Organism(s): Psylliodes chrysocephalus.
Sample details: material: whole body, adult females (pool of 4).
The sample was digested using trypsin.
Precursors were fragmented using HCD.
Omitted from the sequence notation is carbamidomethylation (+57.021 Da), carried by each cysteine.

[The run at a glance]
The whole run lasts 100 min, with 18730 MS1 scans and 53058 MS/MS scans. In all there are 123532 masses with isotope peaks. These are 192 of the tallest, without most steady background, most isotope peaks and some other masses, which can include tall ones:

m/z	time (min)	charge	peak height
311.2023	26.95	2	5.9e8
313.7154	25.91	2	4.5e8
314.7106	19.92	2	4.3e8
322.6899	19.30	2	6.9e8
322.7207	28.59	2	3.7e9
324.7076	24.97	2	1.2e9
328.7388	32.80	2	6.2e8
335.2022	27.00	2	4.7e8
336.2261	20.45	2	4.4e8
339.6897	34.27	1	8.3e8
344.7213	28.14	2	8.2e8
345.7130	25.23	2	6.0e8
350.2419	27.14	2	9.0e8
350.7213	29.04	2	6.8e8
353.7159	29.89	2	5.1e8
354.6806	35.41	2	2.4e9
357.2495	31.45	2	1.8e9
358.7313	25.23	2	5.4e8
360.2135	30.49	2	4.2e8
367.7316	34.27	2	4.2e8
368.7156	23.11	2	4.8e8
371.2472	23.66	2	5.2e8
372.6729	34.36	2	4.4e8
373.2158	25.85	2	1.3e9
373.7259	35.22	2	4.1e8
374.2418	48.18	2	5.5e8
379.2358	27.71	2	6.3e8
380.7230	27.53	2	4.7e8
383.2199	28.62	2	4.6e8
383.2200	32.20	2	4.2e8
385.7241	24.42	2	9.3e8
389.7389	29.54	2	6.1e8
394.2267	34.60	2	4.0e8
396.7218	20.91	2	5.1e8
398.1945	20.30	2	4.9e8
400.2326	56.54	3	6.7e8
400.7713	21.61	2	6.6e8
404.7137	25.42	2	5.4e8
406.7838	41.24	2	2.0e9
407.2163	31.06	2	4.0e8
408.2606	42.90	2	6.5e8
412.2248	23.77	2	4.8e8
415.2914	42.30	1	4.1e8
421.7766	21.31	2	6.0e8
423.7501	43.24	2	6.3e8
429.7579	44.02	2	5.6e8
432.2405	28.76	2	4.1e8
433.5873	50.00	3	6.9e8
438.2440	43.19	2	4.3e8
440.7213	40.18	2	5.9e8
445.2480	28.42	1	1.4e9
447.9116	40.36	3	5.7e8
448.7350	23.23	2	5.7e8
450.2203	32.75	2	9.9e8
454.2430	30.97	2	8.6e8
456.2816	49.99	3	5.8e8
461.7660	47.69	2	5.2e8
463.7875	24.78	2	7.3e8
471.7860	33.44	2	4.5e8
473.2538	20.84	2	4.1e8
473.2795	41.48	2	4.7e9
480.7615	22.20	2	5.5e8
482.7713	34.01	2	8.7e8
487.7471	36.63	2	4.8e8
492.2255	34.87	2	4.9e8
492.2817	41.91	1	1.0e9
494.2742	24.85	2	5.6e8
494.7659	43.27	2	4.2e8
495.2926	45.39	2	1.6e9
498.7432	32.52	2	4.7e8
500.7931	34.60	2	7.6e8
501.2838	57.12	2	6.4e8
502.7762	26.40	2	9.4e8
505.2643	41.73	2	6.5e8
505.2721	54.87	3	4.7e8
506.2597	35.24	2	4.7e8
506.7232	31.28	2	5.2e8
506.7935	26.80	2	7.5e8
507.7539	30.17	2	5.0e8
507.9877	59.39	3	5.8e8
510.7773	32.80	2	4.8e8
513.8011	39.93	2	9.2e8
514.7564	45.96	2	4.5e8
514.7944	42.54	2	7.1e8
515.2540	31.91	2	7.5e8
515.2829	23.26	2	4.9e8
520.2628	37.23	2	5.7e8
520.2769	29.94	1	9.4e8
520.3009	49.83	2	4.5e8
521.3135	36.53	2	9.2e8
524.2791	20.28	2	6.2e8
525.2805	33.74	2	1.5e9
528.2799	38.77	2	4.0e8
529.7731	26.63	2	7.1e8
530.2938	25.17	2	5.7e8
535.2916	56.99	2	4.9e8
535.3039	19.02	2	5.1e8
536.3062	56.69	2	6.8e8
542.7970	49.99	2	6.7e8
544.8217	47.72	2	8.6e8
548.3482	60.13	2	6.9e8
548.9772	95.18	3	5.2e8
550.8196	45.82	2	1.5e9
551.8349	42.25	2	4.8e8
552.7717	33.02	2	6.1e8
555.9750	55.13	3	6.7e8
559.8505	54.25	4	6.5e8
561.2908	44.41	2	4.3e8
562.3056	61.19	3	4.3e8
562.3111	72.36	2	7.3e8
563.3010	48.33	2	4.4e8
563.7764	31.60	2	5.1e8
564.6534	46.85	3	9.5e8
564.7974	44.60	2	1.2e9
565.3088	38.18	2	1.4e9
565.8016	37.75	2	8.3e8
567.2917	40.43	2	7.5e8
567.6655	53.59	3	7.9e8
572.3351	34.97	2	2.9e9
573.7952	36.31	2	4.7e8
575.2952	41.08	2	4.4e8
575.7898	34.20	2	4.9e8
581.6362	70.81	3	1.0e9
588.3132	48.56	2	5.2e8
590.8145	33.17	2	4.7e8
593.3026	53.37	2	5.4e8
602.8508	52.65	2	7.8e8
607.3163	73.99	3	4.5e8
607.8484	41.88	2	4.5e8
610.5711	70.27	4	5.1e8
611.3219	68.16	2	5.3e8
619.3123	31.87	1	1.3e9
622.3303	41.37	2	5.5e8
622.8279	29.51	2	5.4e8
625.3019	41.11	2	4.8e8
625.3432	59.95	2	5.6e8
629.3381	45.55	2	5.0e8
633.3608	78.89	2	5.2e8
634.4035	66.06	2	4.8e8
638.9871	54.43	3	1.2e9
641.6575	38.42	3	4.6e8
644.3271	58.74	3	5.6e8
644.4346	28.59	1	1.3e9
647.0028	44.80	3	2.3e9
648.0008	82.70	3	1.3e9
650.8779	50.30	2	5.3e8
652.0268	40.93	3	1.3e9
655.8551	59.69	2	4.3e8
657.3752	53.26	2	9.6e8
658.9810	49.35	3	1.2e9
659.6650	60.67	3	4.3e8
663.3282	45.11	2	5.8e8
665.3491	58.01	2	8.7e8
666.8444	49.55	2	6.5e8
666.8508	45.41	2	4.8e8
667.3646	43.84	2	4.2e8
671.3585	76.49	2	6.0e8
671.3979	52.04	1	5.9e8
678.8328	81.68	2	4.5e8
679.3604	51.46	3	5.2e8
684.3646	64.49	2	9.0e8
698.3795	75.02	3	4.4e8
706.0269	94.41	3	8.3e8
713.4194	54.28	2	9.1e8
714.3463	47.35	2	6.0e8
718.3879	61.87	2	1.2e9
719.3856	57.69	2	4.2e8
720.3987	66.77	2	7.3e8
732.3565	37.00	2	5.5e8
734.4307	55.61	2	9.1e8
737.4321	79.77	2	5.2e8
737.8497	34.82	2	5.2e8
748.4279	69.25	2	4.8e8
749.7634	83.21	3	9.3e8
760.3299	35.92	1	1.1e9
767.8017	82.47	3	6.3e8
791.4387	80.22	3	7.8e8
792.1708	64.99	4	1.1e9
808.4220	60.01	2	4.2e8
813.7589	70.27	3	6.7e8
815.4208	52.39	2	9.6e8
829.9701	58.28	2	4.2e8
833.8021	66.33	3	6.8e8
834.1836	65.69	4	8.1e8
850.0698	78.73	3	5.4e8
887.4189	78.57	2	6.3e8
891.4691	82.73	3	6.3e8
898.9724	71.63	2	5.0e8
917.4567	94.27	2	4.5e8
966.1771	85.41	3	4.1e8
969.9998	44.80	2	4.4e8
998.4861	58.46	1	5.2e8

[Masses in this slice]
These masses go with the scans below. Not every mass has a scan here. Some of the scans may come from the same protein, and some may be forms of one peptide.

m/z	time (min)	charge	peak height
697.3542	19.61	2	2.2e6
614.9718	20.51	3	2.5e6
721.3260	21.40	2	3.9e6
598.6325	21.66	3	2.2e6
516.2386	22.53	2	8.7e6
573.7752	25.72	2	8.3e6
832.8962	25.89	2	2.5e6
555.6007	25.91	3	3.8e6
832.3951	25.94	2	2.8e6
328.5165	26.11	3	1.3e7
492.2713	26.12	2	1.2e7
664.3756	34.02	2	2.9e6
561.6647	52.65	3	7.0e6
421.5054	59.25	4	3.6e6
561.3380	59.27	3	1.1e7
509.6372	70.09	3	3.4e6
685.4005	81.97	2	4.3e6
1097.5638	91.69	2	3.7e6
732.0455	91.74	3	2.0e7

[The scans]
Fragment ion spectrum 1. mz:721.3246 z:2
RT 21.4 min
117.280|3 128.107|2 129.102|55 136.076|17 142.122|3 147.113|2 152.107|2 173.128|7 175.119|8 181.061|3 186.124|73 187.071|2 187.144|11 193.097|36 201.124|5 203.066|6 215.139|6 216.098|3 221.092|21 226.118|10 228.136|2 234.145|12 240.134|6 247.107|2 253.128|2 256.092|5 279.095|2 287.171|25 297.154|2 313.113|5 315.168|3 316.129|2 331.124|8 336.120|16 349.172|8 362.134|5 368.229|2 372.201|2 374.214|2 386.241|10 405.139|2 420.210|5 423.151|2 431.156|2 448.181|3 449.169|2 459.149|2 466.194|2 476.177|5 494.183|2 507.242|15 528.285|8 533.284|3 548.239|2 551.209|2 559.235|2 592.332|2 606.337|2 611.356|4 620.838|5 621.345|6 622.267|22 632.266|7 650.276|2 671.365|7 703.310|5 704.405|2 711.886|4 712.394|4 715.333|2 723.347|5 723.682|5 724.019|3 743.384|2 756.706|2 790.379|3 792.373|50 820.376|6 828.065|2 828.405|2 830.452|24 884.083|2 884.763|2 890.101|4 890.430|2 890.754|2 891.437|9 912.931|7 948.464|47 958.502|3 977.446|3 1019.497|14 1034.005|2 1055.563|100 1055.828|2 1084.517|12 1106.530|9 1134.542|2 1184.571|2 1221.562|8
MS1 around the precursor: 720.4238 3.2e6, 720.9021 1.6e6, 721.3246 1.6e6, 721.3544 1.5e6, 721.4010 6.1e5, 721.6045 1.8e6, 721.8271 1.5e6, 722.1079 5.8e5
ID: GYDSAGVAVDSADSK
Posterior probability: 99%
Peak assignments: y_1-H2O at 129.10, Y immonium at 136.08, y_1 at 147.11, a_2 at 193.10, internal-SAG at 216.10, b_2 at 221.09, internal-AGV at 228.14, y_2 at 234.15, internal-SAGV at 315.17, internal-DSAG at 331.12, b_3 at 336.12, y_3 at 349.17, b_4-H2O at 405.14, y_4 at 420.21, b_4 at 423.15, a_5 at 466.19, b_5-H2O at 476.18, b_5 at 494.18, y_5 at 507.24, b_6 at 551.21, y_6 at 622.27, b_7-H2O at 632.27, b_7 at 650.28, b_8-H2O at 703.31, y_8 at 792.37, b_9 at 820.38, y_9 at 891.44, y_10 at 948.46, y_11 at 1019.50, y_12 at 1106.53, y_13 at 1221.56

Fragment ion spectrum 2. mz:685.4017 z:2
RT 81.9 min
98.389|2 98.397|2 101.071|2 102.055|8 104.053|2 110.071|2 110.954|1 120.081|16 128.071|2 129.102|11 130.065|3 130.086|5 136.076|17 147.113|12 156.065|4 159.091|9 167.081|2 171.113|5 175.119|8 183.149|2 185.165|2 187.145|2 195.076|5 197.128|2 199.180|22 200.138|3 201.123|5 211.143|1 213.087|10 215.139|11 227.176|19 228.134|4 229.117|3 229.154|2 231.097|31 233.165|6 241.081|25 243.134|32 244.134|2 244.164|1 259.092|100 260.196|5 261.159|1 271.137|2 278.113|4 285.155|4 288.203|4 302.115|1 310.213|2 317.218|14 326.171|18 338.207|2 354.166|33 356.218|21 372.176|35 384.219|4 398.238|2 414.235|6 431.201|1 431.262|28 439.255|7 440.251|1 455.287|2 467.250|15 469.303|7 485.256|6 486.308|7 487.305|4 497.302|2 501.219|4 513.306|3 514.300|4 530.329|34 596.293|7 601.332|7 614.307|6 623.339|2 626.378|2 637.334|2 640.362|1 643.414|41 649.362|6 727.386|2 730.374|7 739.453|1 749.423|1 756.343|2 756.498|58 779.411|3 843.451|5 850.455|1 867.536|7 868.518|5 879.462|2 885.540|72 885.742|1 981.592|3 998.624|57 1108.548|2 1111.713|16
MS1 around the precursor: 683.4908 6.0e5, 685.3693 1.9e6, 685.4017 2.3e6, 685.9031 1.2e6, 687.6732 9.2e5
ID: EEILELLVNGLK
Posterior probability: 99%
Peak assignments: a_1 at 102.06, y_1-H2O at 129.10, y_1-NH3 at 130.09, y_1 at 147.11, internal-GL at 171.11, internal-IL-CO at 199.18, internal-EI-CO at 215.14, internal-IL at 227.18, a_2 at 231.10, b_2-H2O at 241.08, internal-EI at 243.13, b_2 at 259.09, y_2 at 260.20, internal-VNG at 271.14, internal-NGL at 285.16, y_3 at 317.22, internal-EIL-H2O at 338.21, b_3-H2O at 354.17, internal-EIL at 356.22, b_3 at 372.18, y_4-NH3 at 414.24, y_4 at 431.26, internal-ELLV at 455.29, b_4-H2O at 467.25, internal-ILEL at 469.30, b_4 at 485.26, y_5-NH3 at 513.31, y_5 at 530.33, b_5-H2O at 596.29, b_5 at 614.31, y_6 at 643.41, b_6 at 727.39, y_7 at 756.50, y_8-H2O at 867.54, y_8-NH3 at 868.52, y_8 at 885.54, y_9-NH3 at 981.59, y_9 at 998.62, y_10 at 1111.71

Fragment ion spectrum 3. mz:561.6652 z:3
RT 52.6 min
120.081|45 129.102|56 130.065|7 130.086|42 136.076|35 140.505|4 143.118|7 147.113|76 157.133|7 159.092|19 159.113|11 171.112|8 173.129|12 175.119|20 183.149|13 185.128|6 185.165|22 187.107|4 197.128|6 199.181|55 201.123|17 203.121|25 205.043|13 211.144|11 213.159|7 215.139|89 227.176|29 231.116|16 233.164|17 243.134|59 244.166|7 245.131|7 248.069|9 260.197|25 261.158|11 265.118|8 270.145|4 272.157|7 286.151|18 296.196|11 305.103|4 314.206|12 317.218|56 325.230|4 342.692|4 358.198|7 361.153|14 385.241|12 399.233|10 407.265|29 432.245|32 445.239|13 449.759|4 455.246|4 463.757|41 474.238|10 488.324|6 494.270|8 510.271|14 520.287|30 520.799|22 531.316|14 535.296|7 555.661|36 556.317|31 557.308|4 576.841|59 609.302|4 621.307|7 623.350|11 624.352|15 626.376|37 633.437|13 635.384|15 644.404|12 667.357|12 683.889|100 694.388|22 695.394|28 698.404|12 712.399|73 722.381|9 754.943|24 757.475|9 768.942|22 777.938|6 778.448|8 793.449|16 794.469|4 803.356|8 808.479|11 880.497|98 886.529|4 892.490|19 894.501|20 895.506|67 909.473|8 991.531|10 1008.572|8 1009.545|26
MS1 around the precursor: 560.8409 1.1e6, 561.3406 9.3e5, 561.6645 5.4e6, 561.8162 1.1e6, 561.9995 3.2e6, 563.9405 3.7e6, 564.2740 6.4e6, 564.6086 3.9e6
Compared with scan 2, this peptide measures about 313.18 Da heavier. Shared peaks include scan 2's y_1, y_2 and y_3.
ID: RREEILELLVN[+0.9840]GLK
Posterior probability: 99%
Peak assignments: y_1-H2O at 129.10, y_1-NH3 at 130.09, y_1 at 147.11, y_3²⁺ at 159.11, y_2 at 260.20, b_4²⁺ at 286.15, y_3 at 317.22, b_5²⁺ at 342.69, b_6²⁺ at 399.23, y_4 at 432.25, b_7-NH3²⁺ at 455.25, b_7²⁺ at 463.76, y_5 at 531.32, prec-H2O³⁺ at 555.66, b_9²⁺ at 576.84, b_10²⁺ at 626.38, y_6 at 644.40, b_5-NH3 at 667.36, b_11²⁺ at 683.89, b_12²⁺ at 712.40, y_13-H2O²⁺ at 754.94, y_7 at 757.48, b_13²⁺ at 768.94, y_8 at 886.53, b_7-NH3 at 909.47

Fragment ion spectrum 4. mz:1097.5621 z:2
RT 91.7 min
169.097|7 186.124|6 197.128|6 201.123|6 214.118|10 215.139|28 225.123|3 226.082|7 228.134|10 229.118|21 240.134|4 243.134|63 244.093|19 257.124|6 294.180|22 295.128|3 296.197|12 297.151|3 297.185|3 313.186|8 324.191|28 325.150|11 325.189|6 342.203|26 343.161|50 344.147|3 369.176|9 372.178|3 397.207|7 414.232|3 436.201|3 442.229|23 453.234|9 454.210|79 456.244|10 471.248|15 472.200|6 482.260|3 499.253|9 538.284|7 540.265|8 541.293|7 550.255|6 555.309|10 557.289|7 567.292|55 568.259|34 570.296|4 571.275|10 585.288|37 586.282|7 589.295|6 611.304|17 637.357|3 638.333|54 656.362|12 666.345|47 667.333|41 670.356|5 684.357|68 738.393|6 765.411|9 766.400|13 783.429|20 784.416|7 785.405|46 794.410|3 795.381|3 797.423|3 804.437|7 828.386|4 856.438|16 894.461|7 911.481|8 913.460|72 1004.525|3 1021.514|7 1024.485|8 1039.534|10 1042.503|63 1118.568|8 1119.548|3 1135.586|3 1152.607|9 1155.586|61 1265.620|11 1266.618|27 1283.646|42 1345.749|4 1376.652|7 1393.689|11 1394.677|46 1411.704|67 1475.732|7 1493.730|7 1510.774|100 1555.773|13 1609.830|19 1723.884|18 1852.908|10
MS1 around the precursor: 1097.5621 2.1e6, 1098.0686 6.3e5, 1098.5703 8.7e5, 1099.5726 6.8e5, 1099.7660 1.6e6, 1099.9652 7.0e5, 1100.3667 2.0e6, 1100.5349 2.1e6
ID: ELVENVVQQLEGAFALCFK
Posterior probability: 99%
Peak assignments: internal-NV-CO at 186.12, internal-VE-CO at 201.12, internal-NV at 214.12, a_2 at 215.14, b_2-H2O at 225.12, internal-EN-H2O at 226.08, internal-VQ at 228.13, internal-VE at 229.12, b_2 at 243.13, internal-EN at 244.09, internal-QQ at 257.12, y_2 at 294.18, internal-NVV at 313.19, b_3-H2O at 324.19, internal-VEN-H2O at 325.15, b_3 at 342.20, internal-VEN at 343.16, y_3-H2O at 436.20, internal-VENV at 442.23, b_4-H2O at 453.23, y_3 at 454.21, internal-LVEN at 456.24, b_4 at 471.25, internal-QQLE at 499.25, a_5 at 557.29, y_4 at 567.29, b_5-NH3 at 568.26, b_5 at 585.29, y_5 at 638.33, a_6 at 656.36, b_6-H2O at 666.35, b_6-NH3 at 667.33, b_6 at 684.36, b_7-H2O at 765.41, b_7-NH3 at 766.40, b_7 at 783.43, y_6 at 785.41, y_7 at 856.44, b_8-NH3 at 894.46, b_8 at 911.48, y_8 at 913.46, y_9-H2O at 1024.49, b_9 at 1039.53, y_9 at 1042.50, b_10-NH3 at 1135.59, y_10 at 1155.59, y_11-NH3 at 1266.62, y_11 at 1283.65, y_12-H2O at 1393.69, y_12-NH3 at 1394.68, y_12 at 1411.70, y_13-NH3 at 1493.73, y_13 at 1510.77, y_14 at 1609.83, y_15 at 1723.88, y_16 at 1852.91

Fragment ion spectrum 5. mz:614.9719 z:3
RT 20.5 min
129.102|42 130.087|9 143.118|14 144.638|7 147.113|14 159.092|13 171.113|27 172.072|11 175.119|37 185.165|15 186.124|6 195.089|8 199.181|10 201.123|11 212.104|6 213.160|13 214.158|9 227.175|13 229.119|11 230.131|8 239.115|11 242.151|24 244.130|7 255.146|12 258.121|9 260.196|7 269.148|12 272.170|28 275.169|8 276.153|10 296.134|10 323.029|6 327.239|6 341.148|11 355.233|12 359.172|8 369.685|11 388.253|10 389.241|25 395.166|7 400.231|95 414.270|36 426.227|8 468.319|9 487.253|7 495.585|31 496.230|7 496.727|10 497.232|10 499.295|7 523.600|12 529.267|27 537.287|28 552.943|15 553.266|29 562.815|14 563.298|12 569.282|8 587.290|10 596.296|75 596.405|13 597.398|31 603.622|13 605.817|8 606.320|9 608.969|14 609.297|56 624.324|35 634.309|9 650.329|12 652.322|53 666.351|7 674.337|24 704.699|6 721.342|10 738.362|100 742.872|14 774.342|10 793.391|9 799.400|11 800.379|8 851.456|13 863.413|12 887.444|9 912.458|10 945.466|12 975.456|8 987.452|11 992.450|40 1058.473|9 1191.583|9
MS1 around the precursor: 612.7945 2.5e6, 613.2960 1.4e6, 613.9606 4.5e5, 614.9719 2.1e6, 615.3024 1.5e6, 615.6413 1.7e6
ID: WATHGVPNEINSHPQR
Posterior probability: 98%
Peak assignments: W immonium at 159.09, y_1 at 175.12, internal-HG at 195.09, internal-PN at 212.10, a_2 at 230.13, internal-TH at 239.12, b_2 at 258.12, y_4²⁺ at 269.15, internal-THG at 296.13, internal-PNE at 341.15, b_3 at 359.17, y_6²⁺ at 369.69, y_3 at 400.23, y_7²⁺ at 426.23, y_13³⁺ at 495.59, b_4 at 496.23, b_9²⁺ at 496.73, b_9²⁺ 13C at 497.23, y_14³⁺ at 529.27, y_4 at 537.29, y_15³⁺ at 552.94, b_10²⁺ at 553.27, y_10-H2O²⁺ at 587.29, y_10²⁺ at 596.30, y_5-H2O at 606.32, prec-H2O³⁺ at 608.97, prec-NH3³⁺ at 609.30, y_5 at 624.32, b_6-H2O at 634.31, b_6 at 652.32, y_12²⁺ at 674.34, y_6-NH3 at 721.34, y_6 at 738.36, y_13²⁺ at 742.87, y_14²⁺ at 793.39, y_7 at 851.46, b_8 at 863.41, b_9 at 992.45, y_10 at 1191.58

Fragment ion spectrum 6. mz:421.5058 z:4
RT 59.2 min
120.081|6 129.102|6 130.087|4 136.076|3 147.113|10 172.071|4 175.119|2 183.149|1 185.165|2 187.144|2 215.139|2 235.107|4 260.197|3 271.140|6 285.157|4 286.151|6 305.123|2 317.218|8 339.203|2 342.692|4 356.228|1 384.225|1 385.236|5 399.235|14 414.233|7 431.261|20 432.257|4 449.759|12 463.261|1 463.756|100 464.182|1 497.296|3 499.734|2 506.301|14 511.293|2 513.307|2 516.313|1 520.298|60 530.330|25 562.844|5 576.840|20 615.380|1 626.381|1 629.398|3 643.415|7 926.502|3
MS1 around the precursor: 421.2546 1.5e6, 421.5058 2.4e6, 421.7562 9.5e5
ID: RREEILELLVNGLK selected as M+1
Posterior probability: 99%
Peak assignments: y_1-H2O at 129.10, y_1-NH3 at 130.09, y_1 at 147.11, internal-NG at 172.07, y_2 at 260.20, internal-VNG at 271.14, internal-NGL at 285.16, b_4²⁺ at 286.15, y_3 at 317.22, b_5²⁺ at 342.69, internal-LVNG at 384.23, b_6²⁺ at 399.24, y_4-NH3 at 414.23, y_4 at 431.26, b_7²⁺ at 463.76, b_8-H2O²⁺ at 511.29, y_5-NH3 at 513.31, b_8²⁺ at 520.30, y_5 at 530.33, b_9²⁺ at 576.84, b_10²⁺ at 626.38, y_6 at 643.42, b_7 at 926.50

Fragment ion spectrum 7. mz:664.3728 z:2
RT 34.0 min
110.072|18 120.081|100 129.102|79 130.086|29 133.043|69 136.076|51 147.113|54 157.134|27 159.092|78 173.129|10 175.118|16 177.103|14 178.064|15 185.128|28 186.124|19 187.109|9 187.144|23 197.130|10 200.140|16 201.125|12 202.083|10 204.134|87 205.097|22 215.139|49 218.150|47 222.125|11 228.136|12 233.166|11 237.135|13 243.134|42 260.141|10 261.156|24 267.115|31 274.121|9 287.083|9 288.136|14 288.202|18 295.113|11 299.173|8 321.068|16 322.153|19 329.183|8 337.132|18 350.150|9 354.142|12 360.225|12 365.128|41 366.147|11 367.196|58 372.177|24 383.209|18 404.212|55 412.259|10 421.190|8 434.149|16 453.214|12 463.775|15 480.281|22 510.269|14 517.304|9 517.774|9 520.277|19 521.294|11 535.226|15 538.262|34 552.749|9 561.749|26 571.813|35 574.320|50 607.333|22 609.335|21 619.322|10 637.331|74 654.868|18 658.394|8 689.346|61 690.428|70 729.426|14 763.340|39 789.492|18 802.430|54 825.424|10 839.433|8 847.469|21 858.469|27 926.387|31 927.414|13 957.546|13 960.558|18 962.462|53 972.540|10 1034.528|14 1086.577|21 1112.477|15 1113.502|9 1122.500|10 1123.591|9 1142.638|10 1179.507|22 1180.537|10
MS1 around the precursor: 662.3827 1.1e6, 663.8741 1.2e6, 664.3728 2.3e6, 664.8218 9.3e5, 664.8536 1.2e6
ID: LATDHVPILYGK selected as M+1
Posterior probability: 99%
Peak assignments: H immonium at 110.07, y_1-H2O at 129.10, y_1-NH3 at 130.09, Y immonium at 136.08, y_1 at 147.11, a_2 at 157.13, b_2 at 185.13, y_2-H2O at 186.12, y_2-NH3 at 187.11, y_2 at 204.13, internal-TDH at 354.14, y_3 at 367.20, y_8²⁺ at 463.78, y_4 at 480.28, a_5 at 510.27, y_9²⁺ at 521.29, b_5 at 538.26, y_10²⁺ at 571.81, y_11²⁺ at 607.33, a_6 at 609.34, b_6-H2O at 619.32, b_6 at 637.33, prec-H2O²⁺ at 654.87, y_6 at 690.43, y_7 at 789.49, b_8 at 847.47, b_9 at 960.56

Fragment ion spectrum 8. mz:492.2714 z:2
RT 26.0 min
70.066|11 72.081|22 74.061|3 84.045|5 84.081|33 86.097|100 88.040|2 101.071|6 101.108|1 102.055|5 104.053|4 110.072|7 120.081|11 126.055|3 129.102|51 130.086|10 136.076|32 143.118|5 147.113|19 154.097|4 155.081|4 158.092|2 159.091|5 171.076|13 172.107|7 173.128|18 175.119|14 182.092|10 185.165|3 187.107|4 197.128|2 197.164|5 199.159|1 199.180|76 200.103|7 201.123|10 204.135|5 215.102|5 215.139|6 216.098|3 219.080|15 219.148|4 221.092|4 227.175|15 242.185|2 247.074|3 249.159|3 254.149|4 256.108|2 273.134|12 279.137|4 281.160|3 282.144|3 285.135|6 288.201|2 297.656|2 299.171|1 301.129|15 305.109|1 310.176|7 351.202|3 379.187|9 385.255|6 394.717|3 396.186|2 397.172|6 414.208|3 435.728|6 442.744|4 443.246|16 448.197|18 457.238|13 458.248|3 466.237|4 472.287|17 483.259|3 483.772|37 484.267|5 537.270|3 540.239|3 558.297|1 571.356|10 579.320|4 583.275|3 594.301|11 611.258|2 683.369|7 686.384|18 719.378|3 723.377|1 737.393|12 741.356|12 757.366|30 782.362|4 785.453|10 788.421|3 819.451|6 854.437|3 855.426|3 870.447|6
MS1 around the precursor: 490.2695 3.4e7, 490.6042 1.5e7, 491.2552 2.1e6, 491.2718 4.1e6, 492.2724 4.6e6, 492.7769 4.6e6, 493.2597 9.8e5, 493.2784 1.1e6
ID: LIYHFYK
Posterior probability: 99%
Peak assignments: K-NH3 immonium at 84.08, L/I immonium at 86.10, K immonium at 101.11, H immonium at 110.07, F immonium at 120.08, y_1-H2O at 129.10, y_1-NH3 at 130.09, Y immonium at 136.08, y_1 at 147.11, a_2 at 199.18, b_2 at 227.18, y_4²⁺ at 297.66, y_2 at 310.18, y_5²⁺ at 379.19, y_6²⁺ at 435.73, internal-YHF at 448.20, y_4 at 594.30, internal-YHFY at 611.26, y_5 at 757.37, y_6 at 870.45

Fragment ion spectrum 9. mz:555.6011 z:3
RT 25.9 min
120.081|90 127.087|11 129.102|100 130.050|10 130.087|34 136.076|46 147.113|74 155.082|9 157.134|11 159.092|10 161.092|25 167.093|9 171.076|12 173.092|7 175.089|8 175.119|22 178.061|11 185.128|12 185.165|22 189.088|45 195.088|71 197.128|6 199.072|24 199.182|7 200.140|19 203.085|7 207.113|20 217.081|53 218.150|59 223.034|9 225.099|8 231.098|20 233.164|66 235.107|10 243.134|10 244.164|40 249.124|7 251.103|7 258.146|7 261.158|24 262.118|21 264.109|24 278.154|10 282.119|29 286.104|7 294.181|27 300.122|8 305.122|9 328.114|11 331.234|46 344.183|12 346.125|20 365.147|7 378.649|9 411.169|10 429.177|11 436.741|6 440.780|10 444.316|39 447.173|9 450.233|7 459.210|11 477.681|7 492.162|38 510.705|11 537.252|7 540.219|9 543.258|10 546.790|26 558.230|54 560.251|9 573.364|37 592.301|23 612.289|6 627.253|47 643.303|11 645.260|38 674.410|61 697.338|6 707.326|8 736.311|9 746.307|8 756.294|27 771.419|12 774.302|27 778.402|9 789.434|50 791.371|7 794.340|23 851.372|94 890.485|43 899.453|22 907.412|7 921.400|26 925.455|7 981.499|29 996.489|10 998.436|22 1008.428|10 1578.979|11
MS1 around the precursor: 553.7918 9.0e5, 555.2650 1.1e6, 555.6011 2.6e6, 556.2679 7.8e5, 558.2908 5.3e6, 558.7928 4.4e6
ID: GHSFESETDTEIIAK selected as M+1
Posterior probability: 99%
Peak assignments: F immonium at 120.08, y_1-H2O at 129.10, y_1-NH3 at 130.09, y_1 at 147.11, internal-IA-CO at 157.13, a_2 at 167.09, internal-IA at 185.13, internal-ES-CO at 189.09, b_2 at 195.09, internal-ES-H2O at 199.07, y_2-H2O at 200.14, internal-SF-CO at 207.11, internal-ES at 217.08, y_2 at 218.15, internal-HS at 225.10, internal-ET at 231.10, internal-SF at 235.11, internal-EI at 243.13, b_3-H2O at 264.11, b_3 at 282.12, internal-ESE-H2O at 328.11, y_3 at 331.23, internal-TEI at 344.18, internal-ESE at 346.13, b_7-H2O²⁺ at 378.65, b_8-H2O²⁺ at 429.18, y_8-H2O²⁺ at 436.74, y_4 at 444.32, internal-ESET at 447.17, internal-DTEI at 459.21, b_5-H2O at 540.22, b_5 at 558.23, y_5 at 573.36, b_6-H2O at 627.25, b_6 at 645.26, y_6 at 674.41, a_7 at 746.31, b_7-H2O at 756.29, y_7-H2O at 771.42, b_7 at 774.30, y_7 at 789.43, y_8 at 890.49

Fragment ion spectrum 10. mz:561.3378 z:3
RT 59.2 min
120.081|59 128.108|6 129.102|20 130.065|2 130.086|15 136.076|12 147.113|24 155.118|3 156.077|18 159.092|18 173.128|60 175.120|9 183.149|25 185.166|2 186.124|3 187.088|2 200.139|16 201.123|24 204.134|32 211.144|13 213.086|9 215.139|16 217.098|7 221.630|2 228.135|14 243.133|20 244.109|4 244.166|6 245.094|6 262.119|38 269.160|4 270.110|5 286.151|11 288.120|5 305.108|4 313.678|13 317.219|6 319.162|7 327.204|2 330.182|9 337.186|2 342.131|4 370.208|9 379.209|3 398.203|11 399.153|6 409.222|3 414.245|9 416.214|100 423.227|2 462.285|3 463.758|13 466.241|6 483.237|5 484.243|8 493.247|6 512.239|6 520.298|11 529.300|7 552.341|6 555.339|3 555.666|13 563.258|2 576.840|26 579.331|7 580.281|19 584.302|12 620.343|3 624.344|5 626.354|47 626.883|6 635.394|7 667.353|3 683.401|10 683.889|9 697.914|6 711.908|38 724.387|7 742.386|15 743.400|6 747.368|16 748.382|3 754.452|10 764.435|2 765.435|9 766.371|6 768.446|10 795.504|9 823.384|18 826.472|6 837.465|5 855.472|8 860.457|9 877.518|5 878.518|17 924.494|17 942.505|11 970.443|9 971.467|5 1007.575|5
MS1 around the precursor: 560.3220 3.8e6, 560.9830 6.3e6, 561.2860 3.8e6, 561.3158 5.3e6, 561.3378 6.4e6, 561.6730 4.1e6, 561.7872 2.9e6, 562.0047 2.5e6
Against scan 3, the neutral mass is about 0.98 Da lighter. The peaks in common include that scan's b_4²⁺, b_7²⁺, b_9²⁺, y_1 and y_3. Shifted by that mass, divided by the ion's charge: scan 3's b_11²⁺ to 683.40, b_12²⁺ to 711.91, b_13²⁺ to 768.45.
ID: RREEILELLVNGLK
Posterior probability: 99%
Peak assignments: y_1-H2O at 129.10, y_1-NH3 at 130.09, y_1 at 147.11, b_3²⁺ at 221.63, b_4²⁺ at 286.15, y_3 at 317.22, b_7²⁺ at 463.76, b_8²⁺ at 520.30, prec-H2O³⁺ at 555.34, prec-NH3³⁺ at 555.67, b_9²⁺ at 576.84, b_5-NH3 at 667.35, b_11²⁺ at 683.40, b_12²⁺ at 711.91, y_13-H2O²⁺ at 754.45, b_13²⁺ at 768.45

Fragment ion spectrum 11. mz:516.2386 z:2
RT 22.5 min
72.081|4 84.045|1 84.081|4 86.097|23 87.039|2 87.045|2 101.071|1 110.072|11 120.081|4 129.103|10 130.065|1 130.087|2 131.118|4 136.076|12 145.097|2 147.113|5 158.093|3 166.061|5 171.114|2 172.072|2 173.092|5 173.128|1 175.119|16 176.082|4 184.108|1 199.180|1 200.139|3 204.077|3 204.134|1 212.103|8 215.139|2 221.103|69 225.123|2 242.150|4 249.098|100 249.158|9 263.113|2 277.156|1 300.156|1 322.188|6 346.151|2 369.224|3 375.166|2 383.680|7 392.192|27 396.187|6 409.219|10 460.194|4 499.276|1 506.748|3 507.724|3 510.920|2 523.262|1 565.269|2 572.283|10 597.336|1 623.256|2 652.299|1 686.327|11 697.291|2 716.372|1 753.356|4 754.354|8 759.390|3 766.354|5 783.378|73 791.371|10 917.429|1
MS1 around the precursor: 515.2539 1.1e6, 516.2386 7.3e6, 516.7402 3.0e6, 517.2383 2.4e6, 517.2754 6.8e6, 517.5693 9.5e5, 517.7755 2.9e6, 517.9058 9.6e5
ID: [-17.0265]-QHPNYSFR
Posterior probability: 99%
Peak assignments: a_1 at 84.05, Q immonium at 101.07, H immonium at 110.07, F immonium at 120.08, Y immonium at 136.08, y_1-NH3 at 158.09, y_1 at 175.12, internal-PN-CO at 184.11, internal-PN at 212.10, a_2 at 221.10, b_2 at 249.10, y_2 at 322.19, b_3 at 346.15, internal-PNY at 375.17, y_6-NH3²⁺ at 383.68, y_6²⁺ at 392.19, y_3 at 409.22, b_4 at 460.19, prec-NH3²⁺ at 507.72, y_4 at 572.28, b_5 at 623.26, y_5 at 686.33, y_6-NH3 at 766.35, y_6 at 783.38

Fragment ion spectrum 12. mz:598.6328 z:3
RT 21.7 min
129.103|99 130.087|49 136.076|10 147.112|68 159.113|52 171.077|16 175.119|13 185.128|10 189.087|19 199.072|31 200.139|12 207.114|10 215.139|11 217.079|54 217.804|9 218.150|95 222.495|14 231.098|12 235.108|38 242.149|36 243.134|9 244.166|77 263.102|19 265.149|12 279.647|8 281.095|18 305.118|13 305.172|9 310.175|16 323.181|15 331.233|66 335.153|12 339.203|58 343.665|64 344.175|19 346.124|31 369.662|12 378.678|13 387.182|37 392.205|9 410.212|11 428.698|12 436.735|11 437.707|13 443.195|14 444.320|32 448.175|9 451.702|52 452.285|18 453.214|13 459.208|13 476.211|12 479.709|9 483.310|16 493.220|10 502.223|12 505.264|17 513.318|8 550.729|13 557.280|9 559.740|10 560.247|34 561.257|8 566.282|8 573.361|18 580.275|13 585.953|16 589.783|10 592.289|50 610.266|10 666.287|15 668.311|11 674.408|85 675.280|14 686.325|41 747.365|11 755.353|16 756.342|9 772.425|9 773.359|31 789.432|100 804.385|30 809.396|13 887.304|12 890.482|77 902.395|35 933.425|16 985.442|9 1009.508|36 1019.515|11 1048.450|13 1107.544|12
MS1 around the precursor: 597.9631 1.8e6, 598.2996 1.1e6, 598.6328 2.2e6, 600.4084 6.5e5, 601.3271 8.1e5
ID: KGHSFESETDTEIIAK selected as M+2
Posterior probability: 99%
Peak assignments: y_1-H2O at 129.10, y_1-NH3 at 130.09, y_1 at 147.11, internal-IA at 185.13, internal-ES-CO at 189.09, internal-ES-H2O at 199.07, y_2-H2O at 200.14, internal-SF-CO at 207.11, internal-EI-CO at 215.14, internal-ES at 217.08, y_2 at 218.15, internal-ET at 231.10, internal-SF at 235.11, internal-EI at 243.13, b_3-H2O at 305.17, b_3 at 323.18, y_3 at 331.23, b_6-NH3²⁺ at 335.15, b_6²⁺ at 343.67, internal-ESE at 346.12, b_7²⁺ at 387.18, b_4-H2O at 392.21, b_4 at 410.21, y_8-H2O²⁺ at 436.74, b_8-NH3²⁺ at 443.20, y_4 at 444.32, b_8²⁺ at 451.70, internal-DTEI at 459.21, b_9-H2O²⁺ at 493.22, b_9²⁺ at 502.22, b_10-H2O²⁺ at 550.73, b_5 at 557.28, b_10²⁺ at 559.74, b_10²⁺ 13C at 560.25, y_5 at 573.36, prec-NH3³⁺ at 592.29, b_11²⁺ at 610.27, b_6-H2O at 668.31, y_6 at 674.41, b_6 at 686.33, b_7-H2O at 755.35, b_7-NH3 at 756.34, b_7 at 773.36, y_7 at 789.43, y_8 at 890.48, b_8 at 902.40, b_9-H2O at 985.44, y_9 at 1019.52

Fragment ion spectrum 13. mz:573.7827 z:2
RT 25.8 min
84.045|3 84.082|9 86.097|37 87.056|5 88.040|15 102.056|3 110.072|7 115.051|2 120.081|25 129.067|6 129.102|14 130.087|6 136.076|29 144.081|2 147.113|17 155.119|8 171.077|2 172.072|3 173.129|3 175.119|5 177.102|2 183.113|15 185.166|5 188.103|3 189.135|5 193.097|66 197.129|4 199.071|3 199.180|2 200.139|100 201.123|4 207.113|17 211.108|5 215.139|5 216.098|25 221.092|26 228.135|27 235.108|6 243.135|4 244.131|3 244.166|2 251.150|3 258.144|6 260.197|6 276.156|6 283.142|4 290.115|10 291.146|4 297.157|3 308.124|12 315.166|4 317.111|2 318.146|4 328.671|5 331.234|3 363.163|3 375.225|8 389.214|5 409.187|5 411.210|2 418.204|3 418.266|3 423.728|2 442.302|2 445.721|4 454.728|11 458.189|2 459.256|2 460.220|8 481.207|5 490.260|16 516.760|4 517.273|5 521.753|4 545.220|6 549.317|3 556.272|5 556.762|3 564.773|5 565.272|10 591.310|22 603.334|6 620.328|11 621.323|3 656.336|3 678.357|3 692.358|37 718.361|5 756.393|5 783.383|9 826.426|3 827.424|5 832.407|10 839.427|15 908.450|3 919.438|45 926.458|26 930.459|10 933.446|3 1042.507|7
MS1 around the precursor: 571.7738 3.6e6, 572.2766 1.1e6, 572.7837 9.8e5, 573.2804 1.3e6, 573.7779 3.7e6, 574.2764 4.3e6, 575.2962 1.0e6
ID: NLSNDLDVEK
Posterior probability: 90%
Peak assignments: E-H2O immonium at 84.05, K-NH3 immonium at 84.08, L/I immonium at 86.10, a_1 at 87.06, D immonium at 88.04, E immonium at 102.06, y_1-H2O at 129.10, y_1-NH3 at 130.09, y_1 at 147.11, a_2 at 200.14, b_2-NH3 at 211.11, b_2 at 228.14, y_2-H2O at 258.14, y_2 at 276.16, b_3-H2O at 297.16, b_3 at 315.17, internal-SND at 317.11, y_3 at 375.23, internal-NDLD at 458.19, y_8²⁺ at 460.22, y_9²⁺ at 516.76, prec-NH3²⁺ at 565.27, y_5 at 603.33, y_6 at 718.36, y_7 at 832.41, y_8 at 919.44

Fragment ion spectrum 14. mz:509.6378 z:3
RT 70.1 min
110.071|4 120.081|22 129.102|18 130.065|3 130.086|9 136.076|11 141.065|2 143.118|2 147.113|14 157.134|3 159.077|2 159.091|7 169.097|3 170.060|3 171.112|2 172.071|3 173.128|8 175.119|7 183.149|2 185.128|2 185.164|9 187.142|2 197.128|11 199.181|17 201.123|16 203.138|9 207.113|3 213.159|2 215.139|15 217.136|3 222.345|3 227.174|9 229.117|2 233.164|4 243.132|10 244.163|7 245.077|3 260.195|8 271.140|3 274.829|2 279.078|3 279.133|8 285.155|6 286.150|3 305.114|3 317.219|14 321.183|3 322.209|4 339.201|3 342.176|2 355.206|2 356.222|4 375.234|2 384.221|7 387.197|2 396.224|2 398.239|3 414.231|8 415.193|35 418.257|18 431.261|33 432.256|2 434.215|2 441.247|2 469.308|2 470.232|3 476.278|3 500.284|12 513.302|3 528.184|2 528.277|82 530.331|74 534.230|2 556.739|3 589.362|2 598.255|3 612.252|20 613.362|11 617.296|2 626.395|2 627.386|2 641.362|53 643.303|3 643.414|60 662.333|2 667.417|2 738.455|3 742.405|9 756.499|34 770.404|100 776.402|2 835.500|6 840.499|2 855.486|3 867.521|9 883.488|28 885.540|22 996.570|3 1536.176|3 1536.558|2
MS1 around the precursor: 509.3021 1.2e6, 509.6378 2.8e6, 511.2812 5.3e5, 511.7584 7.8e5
ID: REEILELLVNGLK selected as M+1
Posterior probability: 99%
Peak assignments: y_1-H2O at 129.10, y_1-NH3 at 130.09, internal-GL-CO at 143.12, y_1 at 147.11, internal-GL at 171.11, internal-NG at 172.07, internal-LV-CO at 185.16, internal-IL-CO at 199.18, internal-LV at 213.16, internal-EI-CO at 215.14, internal-IL at 227.17, internal-EI at 243.13, y_2 at 260.20, internal-VNG at 271.14, internal-NGL at 285.16, b_2 at 286.15, y_3 at 317.22, b_5²⁺ at 321.18, y_6²⁺ at 322.21, internal-LVNG at 384.22, a_3 at 387.20, y_4-NH3 at 414.23, b_3 at 415.19, y_4 at 431.26, a_4 at 500.28, y_5-NH3 at 513.30, b_4 at 528.28, y_5 at 530.33, a_5 at 613.36, b_5 at 641.36, y_6 at 643.41, a_6 at 742.41, y_7 at 756.50, b_6 at 770.40, y_8-H2O at 867.52, b_7 at 883.49, y_8 at 885.54, b_8 at 996.57

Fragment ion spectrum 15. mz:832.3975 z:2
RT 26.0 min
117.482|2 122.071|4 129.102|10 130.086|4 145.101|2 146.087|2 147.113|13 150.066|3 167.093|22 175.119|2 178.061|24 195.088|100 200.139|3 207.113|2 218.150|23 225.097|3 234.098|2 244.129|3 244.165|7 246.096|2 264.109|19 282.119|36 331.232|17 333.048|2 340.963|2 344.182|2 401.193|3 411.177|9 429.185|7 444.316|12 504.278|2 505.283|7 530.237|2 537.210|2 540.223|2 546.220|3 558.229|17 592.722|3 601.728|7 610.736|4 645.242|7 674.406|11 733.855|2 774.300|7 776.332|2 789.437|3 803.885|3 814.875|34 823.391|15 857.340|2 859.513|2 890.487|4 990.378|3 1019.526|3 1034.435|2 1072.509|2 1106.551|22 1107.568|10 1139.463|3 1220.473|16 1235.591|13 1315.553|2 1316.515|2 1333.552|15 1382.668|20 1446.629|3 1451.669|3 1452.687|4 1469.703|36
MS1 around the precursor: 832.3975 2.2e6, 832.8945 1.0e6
ID: GHSFESETDTEIIAK
Posterior probability: 99%
Peak assignments: y_1-H2O at 129.10, y_1-NH3 at 130.09, y_1 at 147.11, a_2 at 167.09, b_2 at 195.09, y_2-H2O at 200.14, y_2 at 218.15, internal-HS at 225.10, b_3-H2O at 264.11, b_3 at 282.12, y_3 at 331.23, internal-TEI at 344.18, a_4 at 401.19, b_4-H2O at 411.18, b_4 at 429.19, y_4 at 444.32, a_5 at 530.24, b_10-H2O²⁺ at 537.21, b_5-H2O at 540.22, b_10²⁺ at 546.22, b_5 at 558.23, b_11-H2O²⁺ at 601.73, b_11²⁺ at 610.74, y_6 at 674.41, b_7 at 774.30, y_7 at 789.44, y_14²⁺ at 803.89, prec-H2O²⁺ at 823.39, b_8-H2O at 857.34, y_8 at 890.49, b_9 at 990.38, y_9 at 1019.53, y_10 at 1106.55, b_11 at 1220.47, y_11 at 1235.59, b_12-H2O at 1315.55, b_12 at 1333.55, y_12 at 1382.67, b_13 at 1446.63, y_13-H2O at 1451.67, y_13-NH3 at 1452.69, y_13 at 1469.70

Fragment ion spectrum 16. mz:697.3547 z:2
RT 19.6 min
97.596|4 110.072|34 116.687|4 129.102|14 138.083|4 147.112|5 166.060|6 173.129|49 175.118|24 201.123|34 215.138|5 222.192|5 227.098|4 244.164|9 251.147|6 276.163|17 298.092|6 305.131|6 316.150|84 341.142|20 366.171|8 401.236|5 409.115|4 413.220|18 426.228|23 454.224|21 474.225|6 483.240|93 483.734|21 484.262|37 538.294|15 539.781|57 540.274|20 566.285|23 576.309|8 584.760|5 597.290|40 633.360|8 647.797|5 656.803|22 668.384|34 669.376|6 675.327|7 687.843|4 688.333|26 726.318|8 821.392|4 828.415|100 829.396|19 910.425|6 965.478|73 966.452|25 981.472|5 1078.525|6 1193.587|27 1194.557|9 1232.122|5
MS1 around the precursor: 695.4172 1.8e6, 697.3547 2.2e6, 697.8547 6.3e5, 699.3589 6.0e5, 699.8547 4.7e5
ID: TVDIHCAIAHTR
Posterior probability: 99%
Peak assignments: H immonium at 110.07, a_2 at 173.13, y_1 at 175.12, b_2 at 201.12, y_2 at 276.16, b_3 at 316.15, y_3 at 413.22, y_8²⁺ at 483.24, y_4 at 484.26, a_5 at 538.29, y_9²⁺ at 539.78, b_5 at 566.29, y_10²⁺ at 597.29, y_6 at 668.38, b_6 at 726.32, y_7 at 828.42, y_8 at 965.48, b_9 at 981.47, y_10 at 1193.59

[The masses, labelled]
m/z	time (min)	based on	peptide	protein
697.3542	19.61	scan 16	TVDIHCAIAHTR	glutamine--fructose-6-phosphate transaminase (isomerizing) (A0A9P0CR96)
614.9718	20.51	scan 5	WATHGVPNEINSHPQR	glutamine--fructose-6-phosphate transaminase (isomerizing) (A0A9P0CR96)
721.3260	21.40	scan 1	GYDSAGVAVDSADSK	glutamine--fructose-6-phosphate transaminase (isomerizing) (A0A9P0CR96)
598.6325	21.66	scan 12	KGHSFESETDTEIIAK selected as M+2	glutamine--fructose-6-phosphate transaminase (isomerizing) (A0A9P0CR96)
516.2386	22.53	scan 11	[-17.0265]-QHPNYSFR	glutamine--fructose-6-phosphate transaminase (isomerizing) (A0A9P0CR96)
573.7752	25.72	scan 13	NLSNDLDVEK	glutamine--fructose-6-phosphate transaminase (isomerizing) (A0A9P0CR96)
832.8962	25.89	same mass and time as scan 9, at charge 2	GHSFESETDTEIIAK selected as M+1	glutamine--fructose-6-phosphate transaminase (isomerizing) (A0A9P0CR96)
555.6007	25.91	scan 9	GHSFESETDTEIIAK selected as M+1	glutamine--fructose-6-phosphate transaminase (isomerizing) (A0A9P0CR96)
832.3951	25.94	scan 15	GHSFESETDTEIIAK	glutamine--fructose-6-phosphate transaminase (isomerizing) (A0A9P0CR96)
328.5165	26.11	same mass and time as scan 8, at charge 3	LIYHFYK	glutamine--fructose-6-phosphate transaminase (isomerizing) (A0A9P0CR96)
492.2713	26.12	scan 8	LIYHFYK	glutamine--fructose-6-phosphate transaminase (isomerizing) (A0A9P0CR96)
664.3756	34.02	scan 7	LATDHVPILYGK selected as M+1	glutamine--fructose-6-phosphate transaminase (isomerizing) (A0A9P0CR96)
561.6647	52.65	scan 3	RREEILELLVN[+0.9840]GLK	glutamine--fructose-6-phosphate transaminase (isomerizing) (A0A9P0CR96)
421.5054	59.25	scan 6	RREEILELLVNGLK selected as M+1	glutamine--fructose-6-phosphate transaminase (isomerizing) (A0A9P0CR96)
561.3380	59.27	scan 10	RREEILELLVNGLK	glutamine--fructose-6-phosphate transaminase (isomerizing) (A0A9P0CR96)
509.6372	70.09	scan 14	REEILELLVNGLK selected as M+1	glutamine--fructose-6-phosphate transaminase (isomerizing) (A0A9P0CR96)
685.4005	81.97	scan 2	EEILELLVNGLK	glutamine--fructose-6-phosphate transaminase (isomerizing) (A0A9P0CR96)
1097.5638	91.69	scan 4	ELVENVVQQLEGAFALCFK	glutamine--fructose-6-phosphate transaminase (isomerizing) (A0A9P0CR96)
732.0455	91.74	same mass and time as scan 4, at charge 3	ELVENVVQQLEGAFALCFK	glutamine--fructose-6-phosphate transaminase (isomerizing) (A0A9P0CR96)

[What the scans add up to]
- Scans 1, 2, 3, 4, 5, 6, 7, 8, 9, 10, 11, 12, 13, 14, 15 and 16: 13 peptides of glutamine--fructose-6-phosphate transaminase (isomerizing) (PSYICH_LOCUS6960, A0A9P0CR96). These scans cover residues 13-26, 32-46, 66-103, 131-180 and 207-218 of its 689 residues.